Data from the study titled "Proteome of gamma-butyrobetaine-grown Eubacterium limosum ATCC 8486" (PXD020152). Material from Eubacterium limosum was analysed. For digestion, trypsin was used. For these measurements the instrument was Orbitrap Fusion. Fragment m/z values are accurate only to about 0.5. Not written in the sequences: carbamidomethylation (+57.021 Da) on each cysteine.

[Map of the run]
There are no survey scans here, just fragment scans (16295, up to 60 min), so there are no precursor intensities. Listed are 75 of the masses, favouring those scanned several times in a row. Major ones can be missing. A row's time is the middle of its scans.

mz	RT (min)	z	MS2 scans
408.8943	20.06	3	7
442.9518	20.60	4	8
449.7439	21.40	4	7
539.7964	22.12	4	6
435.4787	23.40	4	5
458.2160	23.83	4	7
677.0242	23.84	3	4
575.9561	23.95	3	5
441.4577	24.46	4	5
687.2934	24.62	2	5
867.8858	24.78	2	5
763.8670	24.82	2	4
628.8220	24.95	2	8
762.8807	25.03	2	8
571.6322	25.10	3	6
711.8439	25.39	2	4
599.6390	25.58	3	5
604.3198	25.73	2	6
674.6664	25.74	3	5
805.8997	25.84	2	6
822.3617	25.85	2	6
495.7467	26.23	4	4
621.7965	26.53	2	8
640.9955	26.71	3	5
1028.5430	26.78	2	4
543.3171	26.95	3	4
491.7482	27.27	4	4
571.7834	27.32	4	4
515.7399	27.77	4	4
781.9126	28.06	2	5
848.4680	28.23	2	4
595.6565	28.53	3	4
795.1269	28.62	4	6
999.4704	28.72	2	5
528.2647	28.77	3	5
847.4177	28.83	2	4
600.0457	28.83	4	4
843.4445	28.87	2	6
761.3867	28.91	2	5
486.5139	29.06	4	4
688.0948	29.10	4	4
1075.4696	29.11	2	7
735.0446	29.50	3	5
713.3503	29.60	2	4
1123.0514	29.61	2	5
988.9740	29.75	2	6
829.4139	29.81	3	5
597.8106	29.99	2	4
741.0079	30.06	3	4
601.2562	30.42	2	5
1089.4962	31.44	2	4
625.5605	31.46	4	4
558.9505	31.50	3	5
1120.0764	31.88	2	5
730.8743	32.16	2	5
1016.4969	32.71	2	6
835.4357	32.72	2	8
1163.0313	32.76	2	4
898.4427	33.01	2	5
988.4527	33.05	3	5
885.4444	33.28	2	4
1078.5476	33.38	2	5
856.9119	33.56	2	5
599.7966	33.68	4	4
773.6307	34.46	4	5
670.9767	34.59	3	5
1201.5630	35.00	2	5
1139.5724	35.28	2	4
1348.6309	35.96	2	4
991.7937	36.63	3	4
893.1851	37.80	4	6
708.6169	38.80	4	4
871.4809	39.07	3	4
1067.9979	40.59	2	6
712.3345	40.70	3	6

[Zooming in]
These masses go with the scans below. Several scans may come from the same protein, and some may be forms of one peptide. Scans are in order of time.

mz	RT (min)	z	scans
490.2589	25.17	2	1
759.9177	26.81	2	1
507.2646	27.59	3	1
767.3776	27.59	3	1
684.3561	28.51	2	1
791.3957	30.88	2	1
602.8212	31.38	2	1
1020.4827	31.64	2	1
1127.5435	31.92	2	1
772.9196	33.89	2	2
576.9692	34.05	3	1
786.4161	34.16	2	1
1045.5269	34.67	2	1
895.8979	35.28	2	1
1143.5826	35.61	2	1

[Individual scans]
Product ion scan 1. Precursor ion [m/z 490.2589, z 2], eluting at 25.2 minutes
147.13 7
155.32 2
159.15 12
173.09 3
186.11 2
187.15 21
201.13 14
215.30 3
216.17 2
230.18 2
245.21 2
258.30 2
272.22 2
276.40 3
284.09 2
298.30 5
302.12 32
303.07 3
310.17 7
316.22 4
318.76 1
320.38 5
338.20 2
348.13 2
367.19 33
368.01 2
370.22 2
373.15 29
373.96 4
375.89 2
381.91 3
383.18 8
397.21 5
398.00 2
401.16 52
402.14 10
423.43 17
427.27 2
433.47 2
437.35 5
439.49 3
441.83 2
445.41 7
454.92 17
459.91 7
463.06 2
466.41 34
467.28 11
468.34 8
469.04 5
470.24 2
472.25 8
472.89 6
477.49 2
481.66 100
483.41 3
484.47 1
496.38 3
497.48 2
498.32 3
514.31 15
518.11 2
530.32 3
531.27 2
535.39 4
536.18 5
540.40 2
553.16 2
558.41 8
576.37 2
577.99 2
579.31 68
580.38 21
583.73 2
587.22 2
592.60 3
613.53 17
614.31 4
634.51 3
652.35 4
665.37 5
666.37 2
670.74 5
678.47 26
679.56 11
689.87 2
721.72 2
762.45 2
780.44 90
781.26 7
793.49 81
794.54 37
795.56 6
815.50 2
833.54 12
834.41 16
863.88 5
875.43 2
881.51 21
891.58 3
Candidates, best first:
- DADVIVGYK	0.99
Matched peaks:
m/z 147.13: y1
m/z 159.15: a2
m/z 187.15: b2
m/z 302.12: b3
m/z 310.17: y2
m/z 367.19: y3
m/z 368.01: y3+i
m/z 373.15: a4
m/z 383.18: b4-H2O
m/z 401.16: b4
m/z 402.14: b4+i
m/z 466.41: y4
m/z 467.28: y4+i
m/z 481.66: prec-H2O^2
m/z 496.38: b5-H2O
m/z 514.31: b5
m/z 579.31: y5
m/z 580.38: y5+i
m/z 613.53: b6
m/z 652.35: b7-H2O
m/z 678.47: y6
m/z 679.56: y6+i
m/z 793.49: y7
m/z 794.54: y7+i
m/z 833.54: b8

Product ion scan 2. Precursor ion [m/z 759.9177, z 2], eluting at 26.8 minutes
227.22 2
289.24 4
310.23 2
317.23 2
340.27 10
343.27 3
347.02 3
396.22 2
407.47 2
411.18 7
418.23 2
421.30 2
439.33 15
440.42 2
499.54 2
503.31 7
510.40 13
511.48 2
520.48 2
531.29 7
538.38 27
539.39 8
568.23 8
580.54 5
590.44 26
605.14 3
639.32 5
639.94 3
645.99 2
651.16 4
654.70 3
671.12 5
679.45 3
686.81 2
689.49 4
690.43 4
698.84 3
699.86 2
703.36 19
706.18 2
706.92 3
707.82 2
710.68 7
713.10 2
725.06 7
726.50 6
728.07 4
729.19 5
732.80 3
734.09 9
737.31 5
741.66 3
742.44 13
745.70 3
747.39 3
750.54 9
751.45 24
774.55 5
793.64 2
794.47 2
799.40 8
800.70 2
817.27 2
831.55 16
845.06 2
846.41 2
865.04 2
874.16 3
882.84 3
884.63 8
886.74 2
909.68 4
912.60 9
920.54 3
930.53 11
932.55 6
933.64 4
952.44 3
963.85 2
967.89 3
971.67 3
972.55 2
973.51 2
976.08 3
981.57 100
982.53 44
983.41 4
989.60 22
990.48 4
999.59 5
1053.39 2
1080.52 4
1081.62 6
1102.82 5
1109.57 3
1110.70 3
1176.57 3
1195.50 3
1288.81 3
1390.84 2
Candidates, best first:
- VPELVPSASAPGAPAR	0.98
Matched peaks:
m/z 343.27: y3
m/z 421.30: b4-H2O
m/z 439.33: b4
m/z 440.42: b4+i
m/z 510.40: a5
m/z 538.38: b5
m/z 539.39: b5+i
m/z 568.23: y6
m/z 639.32: y7
m/z 726.50: y8
m/z 793.64: b8
m/z 981.57: y11
m/z 982.53: y11+i

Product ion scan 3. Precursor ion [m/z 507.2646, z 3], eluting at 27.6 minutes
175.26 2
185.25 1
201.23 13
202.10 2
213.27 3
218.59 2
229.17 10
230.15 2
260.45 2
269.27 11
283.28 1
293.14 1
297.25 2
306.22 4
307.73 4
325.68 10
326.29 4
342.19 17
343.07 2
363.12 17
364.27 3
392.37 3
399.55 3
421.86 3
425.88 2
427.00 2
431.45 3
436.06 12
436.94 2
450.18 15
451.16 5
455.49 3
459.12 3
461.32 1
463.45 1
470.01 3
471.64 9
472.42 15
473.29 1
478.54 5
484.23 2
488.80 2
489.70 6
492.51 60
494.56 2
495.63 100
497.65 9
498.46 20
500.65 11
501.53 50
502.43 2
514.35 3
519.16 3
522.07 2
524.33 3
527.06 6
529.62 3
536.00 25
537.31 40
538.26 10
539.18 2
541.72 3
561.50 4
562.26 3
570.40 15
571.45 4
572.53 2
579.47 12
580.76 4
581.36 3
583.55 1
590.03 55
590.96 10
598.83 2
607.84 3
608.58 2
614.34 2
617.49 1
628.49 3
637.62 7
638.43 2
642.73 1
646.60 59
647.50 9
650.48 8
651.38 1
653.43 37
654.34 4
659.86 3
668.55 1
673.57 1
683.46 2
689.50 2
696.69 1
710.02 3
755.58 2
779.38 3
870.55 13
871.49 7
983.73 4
Candidates, best first:
- DLIGDKEVLSSGMR	0.99
Matched peaks:
m/z 201.23: a2
m/z 229.17: b2
m/z 269.27: y5^2
m/z 306.22: y2
m/z 325.68: y6^2
m/z 342.19: b3
m/z 363.12: y3
m/z 364.27: y3+i
m/z 436.06: b8^2
m/z 450.18: y4
m/z 451.16: y4+i
m/z 492.51: b9^2
m/z 501.53: prec-H2O^3
m/z 514.35: b5
m/z 536.00: b10^2
m/z 537.31: y5
m/z 538.26: y5+i
m/z 561.50: y10^2
m/z 570.40: b11-H2O^2
m/z 579.47: b11^2
m/z 590.03: y11^2
m/z 607.84: b12^2
m/z 646.60: y12^2
m/z 650.48: y6
m/z 651.38: y6+i
m/z 870.55: b8
m/z 871.49: b8+i

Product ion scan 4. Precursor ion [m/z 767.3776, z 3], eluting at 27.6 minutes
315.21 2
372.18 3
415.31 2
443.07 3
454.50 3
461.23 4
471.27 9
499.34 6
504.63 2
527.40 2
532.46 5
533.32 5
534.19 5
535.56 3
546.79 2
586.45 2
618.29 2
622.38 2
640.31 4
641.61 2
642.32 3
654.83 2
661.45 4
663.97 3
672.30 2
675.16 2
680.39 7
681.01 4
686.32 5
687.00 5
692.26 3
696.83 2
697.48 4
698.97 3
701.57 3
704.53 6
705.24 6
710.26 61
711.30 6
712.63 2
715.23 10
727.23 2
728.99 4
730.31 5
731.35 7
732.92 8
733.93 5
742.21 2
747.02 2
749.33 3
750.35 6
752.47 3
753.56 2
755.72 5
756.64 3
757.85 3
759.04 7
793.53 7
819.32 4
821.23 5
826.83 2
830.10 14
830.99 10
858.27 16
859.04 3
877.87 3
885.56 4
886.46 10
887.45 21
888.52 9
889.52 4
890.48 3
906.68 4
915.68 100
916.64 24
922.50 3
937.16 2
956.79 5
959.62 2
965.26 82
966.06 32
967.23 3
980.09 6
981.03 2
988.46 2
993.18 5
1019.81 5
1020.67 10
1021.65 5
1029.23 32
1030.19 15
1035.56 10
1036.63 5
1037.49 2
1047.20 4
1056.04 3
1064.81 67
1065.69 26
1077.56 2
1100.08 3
Candidates, best first:
- TAAQVDEEMQQNAATHTLTLK	0.99
Matched peaks:
m/z 372.18: b4
m/z 471.27: b5
m/z 710.26: y19^3
m/z 715.23: b7
m/z 858.27: y15^2
m/z 915.68: y16^2
m/z 965.26: y17^2
m/z 1029.23: y18^2
m/z 1064.81: y19^2

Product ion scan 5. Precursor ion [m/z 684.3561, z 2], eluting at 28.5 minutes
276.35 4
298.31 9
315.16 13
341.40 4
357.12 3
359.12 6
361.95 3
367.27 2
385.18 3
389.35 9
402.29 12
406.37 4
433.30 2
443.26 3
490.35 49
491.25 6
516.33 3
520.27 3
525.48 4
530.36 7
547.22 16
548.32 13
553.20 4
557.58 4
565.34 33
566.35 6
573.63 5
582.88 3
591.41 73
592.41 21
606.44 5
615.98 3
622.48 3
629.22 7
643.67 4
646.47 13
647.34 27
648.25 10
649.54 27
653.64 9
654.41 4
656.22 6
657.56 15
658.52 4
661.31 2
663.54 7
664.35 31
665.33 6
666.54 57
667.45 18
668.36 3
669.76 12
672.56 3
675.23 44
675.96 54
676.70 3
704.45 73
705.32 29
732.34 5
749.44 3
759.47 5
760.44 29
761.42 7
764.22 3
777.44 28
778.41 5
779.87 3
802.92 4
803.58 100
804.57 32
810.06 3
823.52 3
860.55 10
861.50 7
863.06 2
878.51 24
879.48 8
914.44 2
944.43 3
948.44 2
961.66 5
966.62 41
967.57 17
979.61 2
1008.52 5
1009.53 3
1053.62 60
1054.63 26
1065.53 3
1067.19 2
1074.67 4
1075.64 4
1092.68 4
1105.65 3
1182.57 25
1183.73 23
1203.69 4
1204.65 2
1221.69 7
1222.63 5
Candidates, best first:
- ANESYVITTLEK	0.99
Matched peaks:
m/z 276.35: y2
m/z 315.16: b3
m/z 385.18: b4-NH3
m/z 389.35: y3
m/z 402.29: b4 or y7^2
m/z 490.35: y4
m/z 491.25: y4+i
m/z 547.22: b5-H2O
m/z 565.34: b5
m/z 566.35: b5+i
m/z 591.41: y5
m/z 592.41: y5+i
m/z 647.34: b6-NH3
m/z 648.25: b6-NH3+i
m/z 664.35: b6
m/z 665.33: b6+i
m/z 675.23: prec-H2O^2
m/z 704.45: y6
m/z 705.32: y6+i
m/z 749.44: a7
m/z 759.47: b7-H2O
m/z 760.44: b7-NH3
m/z 761.42: b7-NH3+i
m/z 777.44: b7
m/z 778.41: b7+i
m/z 803.58: y7
m/z 804.57: y7+i
m/z 860.55: b8-H2O
m/z 878.51: b8
m/z 879.48: b8+i
m/z 966.62: y8
m/z 967.57: y8+i
m/z 979.61: b9
m/z 1053.62: y9
m/z 1054.63: y9+i
m/z 1074.67: b10-H2O
m/z 1075.64: b10-NH3
m/z 1092.68: b10
m/z 1182.57: y10
m/z 1183.73: y10+i
m/z 1203.69: b11-H2O
m/z 1221.69: b11
m/z 1222.63: b11+i

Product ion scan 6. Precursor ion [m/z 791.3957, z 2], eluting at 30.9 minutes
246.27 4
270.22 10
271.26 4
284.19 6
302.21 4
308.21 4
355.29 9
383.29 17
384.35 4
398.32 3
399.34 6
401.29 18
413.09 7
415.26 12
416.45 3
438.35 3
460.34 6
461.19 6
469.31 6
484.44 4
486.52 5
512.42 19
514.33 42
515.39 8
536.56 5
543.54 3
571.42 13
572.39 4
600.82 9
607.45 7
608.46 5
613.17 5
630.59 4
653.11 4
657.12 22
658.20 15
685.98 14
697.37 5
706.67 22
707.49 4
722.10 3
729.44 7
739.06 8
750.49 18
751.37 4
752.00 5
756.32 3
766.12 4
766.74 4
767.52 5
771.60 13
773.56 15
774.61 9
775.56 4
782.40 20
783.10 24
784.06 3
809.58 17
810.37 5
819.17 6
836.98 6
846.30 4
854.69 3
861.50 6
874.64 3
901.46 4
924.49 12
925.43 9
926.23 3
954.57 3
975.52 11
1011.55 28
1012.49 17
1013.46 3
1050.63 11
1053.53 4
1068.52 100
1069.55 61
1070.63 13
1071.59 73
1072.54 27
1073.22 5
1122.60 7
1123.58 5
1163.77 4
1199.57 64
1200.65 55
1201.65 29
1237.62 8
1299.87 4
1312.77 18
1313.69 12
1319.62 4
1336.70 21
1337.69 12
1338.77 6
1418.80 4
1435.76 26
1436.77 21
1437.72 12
Candidates, best first:
- VAVIMGSDSDFDVVK	0.99
Matched peaks:
m/z 246.27: y2
m/z 270.22: b3
m/z 355.29: a4
m/z 383.29: b4
m/z 384.35: b4+i
m/z 460.34: y4
m/z 514.33: b5
m/z 515.39: b5+i
m/z 571.42: b6
m/z 572.39: b6+i
m/z 607.45: y5
m/z 657.12: y12^2
m/z 706.67: y13^2
m/z 773.56: b8
m/z 774.61: b8+i
m/z 782.40: prec-H2O^2
m/z 809.58: y7
m/z 924.49: y8
m/z 925.43: y8+i
m/z 975.52: b10
m/z 1011.55: y9
m/z 1012.49: y9+i
m/z 1050.63: y10-H2O
m/z 1068.52: y10
m/z 1069.55: y10+i
m/z 1122.60: b11
m/z 1123.58: b11+i
m/z 1199.57: y11
m/z 1200.65: y11+i
m/z 1237.62: b12
m/z 1312.77: y12
m/z 1313.69: y12+i
m/z 1336.70: b13
m/z 1337.69: b13+i
m/z 1435.76: b14
m/z 1436.77: b14+i

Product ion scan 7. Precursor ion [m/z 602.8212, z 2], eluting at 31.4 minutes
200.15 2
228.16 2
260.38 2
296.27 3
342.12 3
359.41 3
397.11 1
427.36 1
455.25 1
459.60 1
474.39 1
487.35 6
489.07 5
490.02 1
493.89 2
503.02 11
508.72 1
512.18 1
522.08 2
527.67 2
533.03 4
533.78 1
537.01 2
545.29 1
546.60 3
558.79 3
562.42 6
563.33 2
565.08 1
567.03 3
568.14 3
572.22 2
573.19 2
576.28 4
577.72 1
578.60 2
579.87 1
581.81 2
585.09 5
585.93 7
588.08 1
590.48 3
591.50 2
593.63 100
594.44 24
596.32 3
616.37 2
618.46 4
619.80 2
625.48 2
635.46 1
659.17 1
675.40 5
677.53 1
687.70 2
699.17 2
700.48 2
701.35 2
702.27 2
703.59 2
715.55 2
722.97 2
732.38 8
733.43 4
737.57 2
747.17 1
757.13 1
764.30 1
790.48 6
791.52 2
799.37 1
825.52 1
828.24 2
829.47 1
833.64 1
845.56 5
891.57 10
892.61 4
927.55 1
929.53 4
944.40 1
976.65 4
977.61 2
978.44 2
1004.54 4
Candidates, best first:
- ISITDLCNLR	0.90
Matched peaks:
m/z 296.27: b3-H2O
m/z 503.02: y8^2
m/z 562.42: y4
m/z 563.33: y4+i
m/z 593.63: prec-H2O^2
m/z 675.40: y5
m/z 790.48: y6
m/z 791.52: y6+i
m/z 891.57: y7
m/z 892.61: y7+i
m/z 1004.54: y8

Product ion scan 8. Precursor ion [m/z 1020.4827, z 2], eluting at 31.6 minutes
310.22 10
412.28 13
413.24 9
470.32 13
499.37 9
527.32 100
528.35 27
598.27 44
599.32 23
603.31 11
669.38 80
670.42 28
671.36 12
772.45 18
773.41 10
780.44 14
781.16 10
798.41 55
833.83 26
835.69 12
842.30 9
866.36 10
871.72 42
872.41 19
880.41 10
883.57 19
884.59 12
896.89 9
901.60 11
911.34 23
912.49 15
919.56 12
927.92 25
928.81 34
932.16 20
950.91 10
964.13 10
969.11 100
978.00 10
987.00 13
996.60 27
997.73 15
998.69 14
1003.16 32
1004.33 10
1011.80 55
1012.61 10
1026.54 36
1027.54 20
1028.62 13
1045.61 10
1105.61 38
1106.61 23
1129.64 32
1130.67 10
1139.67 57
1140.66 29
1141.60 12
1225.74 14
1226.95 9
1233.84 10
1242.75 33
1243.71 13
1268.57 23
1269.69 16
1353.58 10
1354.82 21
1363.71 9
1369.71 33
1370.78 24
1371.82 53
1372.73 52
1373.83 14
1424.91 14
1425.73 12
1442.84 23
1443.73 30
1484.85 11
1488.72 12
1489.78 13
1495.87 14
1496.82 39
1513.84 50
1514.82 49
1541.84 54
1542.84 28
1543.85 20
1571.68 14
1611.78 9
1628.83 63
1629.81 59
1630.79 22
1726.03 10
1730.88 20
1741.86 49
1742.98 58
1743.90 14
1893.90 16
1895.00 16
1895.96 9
Candidates, best first:
- NAILSGDTELDLEAAGCYK	0.99
Matched peaks:
m/z 310.22: y2
m/z 412.28: b4
m/z 470.32: y3
m/z 499.37: b5
m/z 527.32: y4
m/z 528.35: y4+i
m/z 598.27: y5
m/z 669.38: y6
m/z 670.42: y6+i
m/z 772.45: b8
m/z 773.41: b8+i
m/z 780.44: y7-H2O
m/z 798.41: y7
m/z 871.72: y16^2
m/z 883.57: b9-H2O
m/z 884.59: b9-H2O+i
m/z 901.60: b9
m/z 996.60: b10-H2O
m/z 997.73: b10-H2O+i
m/z 1011.80: prec-H2O^2
m/z 1026.54: y9
m/z 1027.54: y9+i
m/z 1129.64: b11
m/z 1130.67: b11+i
m/z 1139.67: y10
m/z 1140.66: y10+i
m/z 1225.74: b12-NH3
m/z 1242.75: b12
m/z 1243.71: b12+i
m/z 1268.57: y11
m/z 1269.69: y11+i
m/z 1354.82: b13-NH3
m/z 1369.71: y12
m/z 1370.78: y12+i
m/z 1371.82: b13
m/z 1372.73: b13+i
m/z 1442.84: b14
m/z 1484.85: y13
m/z 1495.87: b15-H2O
m/z 1496.82: b15-NH3
m/z 1513.84: b15
m/z 1514.82: b15+i
m/z 1541.84: y14
m/z 1542.84: y14+i
m/z 1611.78: y15-NH3
m/z 1628.83: y15
m/z 1629.81: y15+i
m/z 1730.88: b17
m/z 1741.86: y16
m/z 1742.98: y16+i
m/z 1893.90: b18
m/z 1895.00: b18+i

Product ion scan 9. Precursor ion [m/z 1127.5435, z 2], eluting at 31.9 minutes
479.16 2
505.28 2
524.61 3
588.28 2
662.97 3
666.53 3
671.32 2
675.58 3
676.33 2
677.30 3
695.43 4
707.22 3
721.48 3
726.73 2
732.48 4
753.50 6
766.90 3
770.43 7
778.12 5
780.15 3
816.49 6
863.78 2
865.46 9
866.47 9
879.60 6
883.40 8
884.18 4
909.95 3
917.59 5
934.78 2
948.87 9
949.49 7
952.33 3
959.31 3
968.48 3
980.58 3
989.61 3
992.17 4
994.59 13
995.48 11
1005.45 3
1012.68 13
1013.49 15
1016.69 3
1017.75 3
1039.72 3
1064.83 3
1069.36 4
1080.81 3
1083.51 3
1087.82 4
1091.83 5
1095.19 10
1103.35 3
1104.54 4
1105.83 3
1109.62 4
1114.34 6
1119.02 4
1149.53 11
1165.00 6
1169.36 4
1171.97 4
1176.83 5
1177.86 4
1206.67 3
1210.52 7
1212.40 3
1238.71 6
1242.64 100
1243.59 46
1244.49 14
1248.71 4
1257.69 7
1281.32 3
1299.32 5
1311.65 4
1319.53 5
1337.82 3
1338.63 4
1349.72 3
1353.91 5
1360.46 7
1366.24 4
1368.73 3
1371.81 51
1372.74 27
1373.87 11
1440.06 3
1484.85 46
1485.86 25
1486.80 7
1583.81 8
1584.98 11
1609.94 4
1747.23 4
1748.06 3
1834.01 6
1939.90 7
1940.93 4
Candidates, best first:
- FN(deam)GTSYVIEPEVTGSELDPAK	0.90
Matched peaks:
m/z 671.32: b6
m/z 753.50: b7-NH3
m/z 770.43: b7
m/z 816.49: y8
m/z 865.46: b8-H2O
m/z 883.40: b8
m/z 917.59: y9
m/z 994.59: b9-H2O
m/z 1012.68: b9
m/z 1016.69: y10
m/z 1109.62: b10
m/z 1238.71: b11
m/z 1242.64: y12
m/z 1243.59: y12+i
m/z 1337.82: b12
m/z 1371.81: y13
m/z 1372.74: y13+i
m/z 1484.85: y14
m/z 1485.86: y14+i
m/z 1583.81: y15
m/z 1834.01: y17
m/z 1939.90: b18
m/z 1940.93: b18+i

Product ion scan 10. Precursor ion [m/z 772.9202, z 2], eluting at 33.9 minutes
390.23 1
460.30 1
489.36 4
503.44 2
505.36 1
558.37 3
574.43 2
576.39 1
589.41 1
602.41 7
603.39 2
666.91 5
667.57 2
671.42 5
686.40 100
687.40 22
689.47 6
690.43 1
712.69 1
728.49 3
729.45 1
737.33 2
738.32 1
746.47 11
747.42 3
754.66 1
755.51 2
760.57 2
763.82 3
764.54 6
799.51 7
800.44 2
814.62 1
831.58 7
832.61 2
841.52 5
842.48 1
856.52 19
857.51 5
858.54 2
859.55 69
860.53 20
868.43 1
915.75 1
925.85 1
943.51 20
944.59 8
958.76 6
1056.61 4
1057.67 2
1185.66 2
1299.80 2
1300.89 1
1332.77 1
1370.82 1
Candidates, best first:
- VLFEISGIPEDVAR	0.99
Matched peaks:
m/z 460.30: y4
m/z 489.36: b4
m/z 574.43: a5
m/z 602.41: b5
m/z 603.39: b5+i
m/z 666.91: y12^2
m/z 671.42: b6-H2O
m/z 686.40: y6
m/z 687.40: y6+i
m/z 689.47: b6
m/z 690.43: b6+i
m/z 728.49: b7-H2O
m/z 729.45: b7-H2O+i
m/z 746.47: b7
m/z 747.42: b7+i
m/z 799.51: y7
m/z 800.44: y7+i
m/z 831.58: a8
m/z 841.52: b8-H2O
m/z 842.48: b8-H2O+i
m/z 856.52: y8
m/z 857.51: y8+i
m/z 859.55: b8
m/z 860.53: b8+i
m/z 943.51: y9
m/z 944.59: y9+i
m/z 1056.61: y10
m/z 1370.82: b13

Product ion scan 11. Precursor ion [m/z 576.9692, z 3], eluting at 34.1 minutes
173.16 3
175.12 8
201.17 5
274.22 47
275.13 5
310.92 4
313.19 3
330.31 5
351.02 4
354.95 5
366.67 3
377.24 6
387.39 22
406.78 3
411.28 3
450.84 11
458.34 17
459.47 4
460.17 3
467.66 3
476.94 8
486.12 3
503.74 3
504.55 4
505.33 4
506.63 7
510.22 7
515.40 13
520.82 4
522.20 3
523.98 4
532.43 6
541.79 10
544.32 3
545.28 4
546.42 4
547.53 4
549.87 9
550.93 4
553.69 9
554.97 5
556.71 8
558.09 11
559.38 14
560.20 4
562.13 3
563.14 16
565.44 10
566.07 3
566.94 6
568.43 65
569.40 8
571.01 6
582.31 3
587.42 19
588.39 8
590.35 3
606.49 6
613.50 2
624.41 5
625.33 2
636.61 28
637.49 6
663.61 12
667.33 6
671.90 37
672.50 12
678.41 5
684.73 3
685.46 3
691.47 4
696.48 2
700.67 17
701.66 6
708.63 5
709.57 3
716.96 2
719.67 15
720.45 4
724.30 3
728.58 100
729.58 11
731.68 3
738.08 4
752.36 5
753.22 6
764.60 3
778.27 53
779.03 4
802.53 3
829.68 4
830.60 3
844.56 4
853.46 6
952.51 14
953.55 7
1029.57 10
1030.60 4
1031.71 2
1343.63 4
Candidates, best first:
- HATNLSFEEIEALVR	0.99
Matched peaks:
m/z 175.12: y1
m/z 274.22: y2
m/z 387.39: y3
m/z 450.84: b8^2
m/z 458.34: y4
m/z 459.47: y4+i
m/z 515.40: b9^2
m/z 553.69: y9^2
m/z 563.14: b10-H2O^2
m/z 587.42: y5
m/z 588.39: y5+i
m/z 624.41: b6
m/z 625.33: b6+i
m/z 636.61: b11^2
m/z 671.90: b12^2
m/z 700.67: y6
m/z 701.66: y6+i
m/z 719.67: b13-H2O^2
m/z 728.58: b13^2
m/z 778.27: b14^2
m/z 829.68: y7
m/z 830.60: y7+i
m/z 1029.57: b9
m/z 1030.60: b9+i

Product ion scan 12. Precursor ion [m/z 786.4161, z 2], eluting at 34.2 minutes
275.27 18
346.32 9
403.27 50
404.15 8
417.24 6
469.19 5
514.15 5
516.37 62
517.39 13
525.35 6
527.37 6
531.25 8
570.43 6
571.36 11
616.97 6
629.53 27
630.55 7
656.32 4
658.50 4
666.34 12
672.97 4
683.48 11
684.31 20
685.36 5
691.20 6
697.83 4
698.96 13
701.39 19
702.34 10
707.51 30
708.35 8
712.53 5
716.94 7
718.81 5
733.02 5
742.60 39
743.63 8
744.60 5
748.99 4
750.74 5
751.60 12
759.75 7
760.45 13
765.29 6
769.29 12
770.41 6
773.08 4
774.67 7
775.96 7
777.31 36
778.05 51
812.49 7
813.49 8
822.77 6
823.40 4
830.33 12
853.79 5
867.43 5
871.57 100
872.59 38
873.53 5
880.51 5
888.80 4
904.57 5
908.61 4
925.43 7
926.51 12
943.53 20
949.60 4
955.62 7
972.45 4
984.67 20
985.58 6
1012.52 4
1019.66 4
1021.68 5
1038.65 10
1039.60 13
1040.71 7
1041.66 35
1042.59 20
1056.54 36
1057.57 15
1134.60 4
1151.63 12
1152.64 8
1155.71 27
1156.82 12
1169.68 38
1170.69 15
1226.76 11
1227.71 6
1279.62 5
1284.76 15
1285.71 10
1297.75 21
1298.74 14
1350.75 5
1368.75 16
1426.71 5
Candidates, best first:
- SAEENGIELIIGAAGK	0.99
Matched peaks:
m/z 275.27: y3
m/z 346.32: y4
m/z 403.27: y5
m/z 404.15: y5+i
m/z 417.24: b4
m/z 514.15: b5-NH3
m/z 516.37: y6
m/z 517.39: y6+i
m/z 531.25: b5
m/z 571.36: b6-NH3
m/z 629.53: y7
m/z 630.55: y7+i
m/z 683.48: b7-H2O
m/z 684.31: b7-NH3
m/z 685.36: b7-NH3+i
m/z 701.39: b7
m/z 702.34: b7+i
m/z 707.51: y14^2
m/z 742.60: y8
m/z 743.63: y8+i
m/z 777.31: prec-H2O^2
m/z 812.49: b8-H2O
m/z 830.33: b8
m/z 871.57: y9
m/z 872.59: y9+i
m/z 925.43: b9-H2O
m/z 926.51: b9-NH3
m/z 943.53: b9
m/z 984.67: y10
m/z 985.58: y10+i
m/z 1038.65: b10-H2O
m/z 1039.60: b10-NH3
m/z 1040.71: b10-NH3+i
m/z 1041.66: y11
m/z 1042.59: y11+i
m/z 1056.54: b10
m/z 1057.57: b10+i
m/z 1151.63: b11-H2O
m/z 1155.71: y12
m/z 1156.82: y12+i
m/z 1169.68: b11
m/z 1170.69: b11+i
m/z 1226.76: b12
m/z 1227.71: b12+i
m/z 1279.62: b13-H2O
m/z 1284.76: y13
m/z 1285.71: y13+i
m/z 1297.75: b13
m/z 1298.74: b13+i
m/z 1350.75: b14-H2O
m/z 1368.75: b14

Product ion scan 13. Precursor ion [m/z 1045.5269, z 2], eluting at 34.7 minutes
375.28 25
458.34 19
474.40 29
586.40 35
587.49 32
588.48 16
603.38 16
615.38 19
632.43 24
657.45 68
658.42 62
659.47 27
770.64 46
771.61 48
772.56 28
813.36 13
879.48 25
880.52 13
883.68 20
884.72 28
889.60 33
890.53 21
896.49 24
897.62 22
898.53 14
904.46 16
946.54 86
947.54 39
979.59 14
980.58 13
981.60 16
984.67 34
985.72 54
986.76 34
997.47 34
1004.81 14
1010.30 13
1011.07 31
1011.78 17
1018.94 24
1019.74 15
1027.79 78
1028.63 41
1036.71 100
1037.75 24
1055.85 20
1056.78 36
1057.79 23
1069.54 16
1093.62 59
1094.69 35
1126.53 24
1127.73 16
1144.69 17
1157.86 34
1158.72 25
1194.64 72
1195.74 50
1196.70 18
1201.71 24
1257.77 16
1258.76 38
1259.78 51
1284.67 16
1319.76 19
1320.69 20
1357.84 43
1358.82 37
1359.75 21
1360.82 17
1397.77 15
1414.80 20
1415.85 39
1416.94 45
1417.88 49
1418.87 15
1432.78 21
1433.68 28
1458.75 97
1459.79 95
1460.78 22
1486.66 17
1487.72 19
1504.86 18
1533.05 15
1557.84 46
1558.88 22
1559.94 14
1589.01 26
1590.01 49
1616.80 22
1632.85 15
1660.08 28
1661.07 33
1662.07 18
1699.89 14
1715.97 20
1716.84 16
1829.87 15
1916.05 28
Candidates, best first:
- YLNAAVTYTFGNATEVLDK	0.99
Matched peaks:
m/z 375.28: y3
m/z 474.40: y4
m/z 586.40: y5-NH3
m/z 603.38: y5
m/z 615.38: b6-NH3
m/z 632.43: b6
m/z 879.48: b8-NH3
m/z 880.52: b8-NH3+i
m/z 889.60: y8
m/z 890.53: y8+i
m/z 896.49: b8
m/z 946.54: y9
m/z 947.54: y9+i
m/z 979.59: b9-H2O
m/z 997.47: b9
m/z 1036.71: prec-H2O^2
m/z 1093.62: y10
m/z 1094.69: y10+i
m/z 1126.53: b10-H2O
m/z 1144.69: b10
m/z 1194.64: y11
m/z 1195.74: y11+i
m/z 1201.71: b11
m/z 1357.84: y12
m/z 1358.82: y12+i
m/z 1458.75: y13
m/z 1459.79: y13+i
m/z 1487.72: b14
m/z 1557.84: y14
m/z 1558.88: y14+i
m/z 1616.80: b15
m/z 1699.89: y16
m/z 1715.97: b16
m/z 1716.84: b16+i

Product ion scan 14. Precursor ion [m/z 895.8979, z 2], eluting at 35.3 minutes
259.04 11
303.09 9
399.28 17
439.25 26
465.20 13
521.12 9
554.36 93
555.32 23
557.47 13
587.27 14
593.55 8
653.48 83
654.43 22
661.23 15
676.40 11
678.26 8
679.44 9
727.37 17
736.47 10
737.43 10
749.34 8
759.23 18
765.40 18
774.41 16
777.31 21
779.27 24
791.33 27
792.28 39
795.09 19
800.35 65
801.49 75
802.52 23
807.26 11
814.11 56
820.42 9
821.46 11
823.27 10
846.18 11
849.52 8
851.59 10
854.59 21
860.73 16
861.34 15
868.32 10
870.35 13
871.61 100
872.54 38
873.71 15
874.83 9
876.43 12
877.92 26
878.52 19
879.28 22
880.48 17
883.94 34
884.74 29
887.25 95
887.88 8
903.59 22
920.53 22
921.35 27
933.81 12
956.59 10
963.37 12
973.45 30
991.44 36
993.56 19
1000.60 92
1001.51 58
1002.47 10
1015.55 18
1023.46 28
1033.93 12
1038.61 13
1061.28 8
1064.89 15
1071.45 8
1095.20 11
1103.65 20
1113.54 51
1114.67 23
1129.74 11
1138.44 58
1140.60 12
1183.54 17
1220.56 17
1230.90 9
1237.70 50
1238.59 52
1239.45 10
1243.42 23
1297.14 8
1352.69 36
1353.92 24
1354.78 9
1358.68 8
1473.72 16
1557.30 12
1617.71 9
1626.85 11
Candidates, best first:
- GFNDDEIEAFVDYTR	0.99
Matched peaks:
m/z 439.25: y3
m/z 554.36: y4
m/z 555.32: y4+i
m/z 557.47: y9^2
m/z 653.48: y5
m/z 654.43: y5+i
m/z 661.23: b6-NH3
m/z 678.26: b6
m/z 679.44: y11^2
m/z 774.41: b7-NH3
m/z 791.33: b7
m/z 800.35: y6
m/z 871.61: y7
m/z 872.54: y7+i
m/z 887.25: prec-H2O^2
m/z 920.53: b8
m/z 973.45: b9-H2O
m/z 991.44: b9
m/z 1000.60: y8
m/z 1001.51: y8+i
m/z 1113.54: y9
m/z 1114.67: y9+i
m/z 1138.44: b10
m/z 1220.56: b11-NH3
m/z 1237.70: b11
m/z 1352.69: b12

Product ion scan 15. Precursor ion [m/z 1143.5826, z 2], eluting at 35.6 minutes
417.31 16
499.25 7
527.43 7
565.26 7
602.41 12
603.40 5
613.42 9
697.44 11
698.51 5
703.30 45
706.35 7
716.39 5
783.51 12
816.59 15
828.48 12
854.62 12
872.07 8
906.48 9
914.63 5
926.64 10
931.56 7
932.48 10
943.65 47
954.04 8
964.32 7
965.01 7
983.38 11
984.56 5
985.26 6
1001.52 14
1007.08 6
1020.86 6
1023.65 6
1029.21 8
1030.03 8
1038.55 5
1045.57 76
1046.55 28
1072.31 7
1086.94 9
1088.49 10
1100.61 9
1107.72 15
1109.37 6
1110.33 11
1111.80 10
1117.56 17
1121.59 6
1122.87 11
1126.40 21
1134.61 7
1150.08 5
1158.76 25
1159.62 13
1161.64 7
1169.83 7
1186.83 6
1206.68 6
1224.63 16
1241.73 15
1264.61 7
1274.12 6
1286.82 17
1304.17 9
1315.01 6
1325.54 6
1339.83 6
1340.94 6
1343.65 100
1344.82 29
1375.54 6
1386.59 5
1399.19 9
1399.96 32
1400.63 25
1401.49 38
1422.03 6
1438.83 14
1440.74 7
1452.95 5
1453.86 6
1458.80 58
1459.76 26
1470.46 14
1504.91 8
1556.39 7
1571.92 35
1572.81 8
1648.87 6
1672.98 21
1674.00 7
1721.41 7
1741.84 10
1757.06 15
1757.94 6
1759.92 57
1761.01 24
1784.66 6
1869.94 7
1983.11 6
Candidates, best first: unassigned

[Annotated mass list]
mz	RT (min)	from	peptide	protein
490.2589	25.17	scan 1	DADVIVGYK	cobJ
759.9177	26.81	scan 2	VPELVPSASAPGAPAR	moaA
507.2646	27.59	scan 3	DLIGDKEVLSSGMR	cobJ
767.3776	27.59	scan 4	TAAQVDEEMQQNAATHTLTLK	Peptidoglycan binding domain-containing protein (A0ABT5UU49)
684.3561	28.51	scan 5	ANESYVITTLEK	cobJ
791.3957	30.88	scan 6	VAVIMGSDSDFDVVK	purE
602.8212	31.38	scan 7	ISITDLCNLR	moaA
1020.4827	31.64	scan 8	NAILSGDTELDLEAAGCYK	Peptidoglycan binding domain-containing protein (A0ABT5UU49)
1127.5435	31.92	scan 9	FN(deam)GTSYVIEPEVTGSELDPAK	Peptidoglycan binding domain-containing protein (A0ABT5UU49)
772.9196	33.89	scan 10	VLFEISGIPEDVAR	rplP
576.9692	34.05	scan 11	HATNLSFEEIEALVR	moaA
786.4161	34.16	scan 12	SAEENGIELIIGAAGK	purE
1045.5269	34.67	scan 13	YLNAAVTYTFGNATEVLDK	Peptidoglycan binding domain-containing protein (A0ABT5UU49)
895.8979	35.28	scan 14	GFNDDEIEAFVDYTR	moaA
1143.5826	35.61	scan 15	unknown	-

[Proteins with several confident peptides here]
- Scans 1, 3 and 5: 3 peptides of Precorrin-3B C(17)-methyltransferase (cobJ, A0AAC9QUV4). These scans cover residues 28-36, 44-57 and 199-210 of its 246 residues.
- Scans 2, 7, 11 and 14: 4 peptides of GTP 3',8-cyclase (moaA, A0AAC9QUP3). These scans cover residues 14-23, 38-52, 163-177 and 212-227 of its 318 residues.
- Scans 4, 8, 9 and 13: 4 peptides of Peptidoglycan binding domain-containing protein (PTZ04_13995, A0ABT5UU49). These scans cover residues 143-163, 247-267, 274-292 and 313-331 of its 551 residues.
- Scans 6 and 12: 2 peptides of N5-carboxyaminoimidazole ribonucleotide mutase (purE, A0A0U3EGU2). These scans cover residues 4-18 and 51-66 of its 164 residues.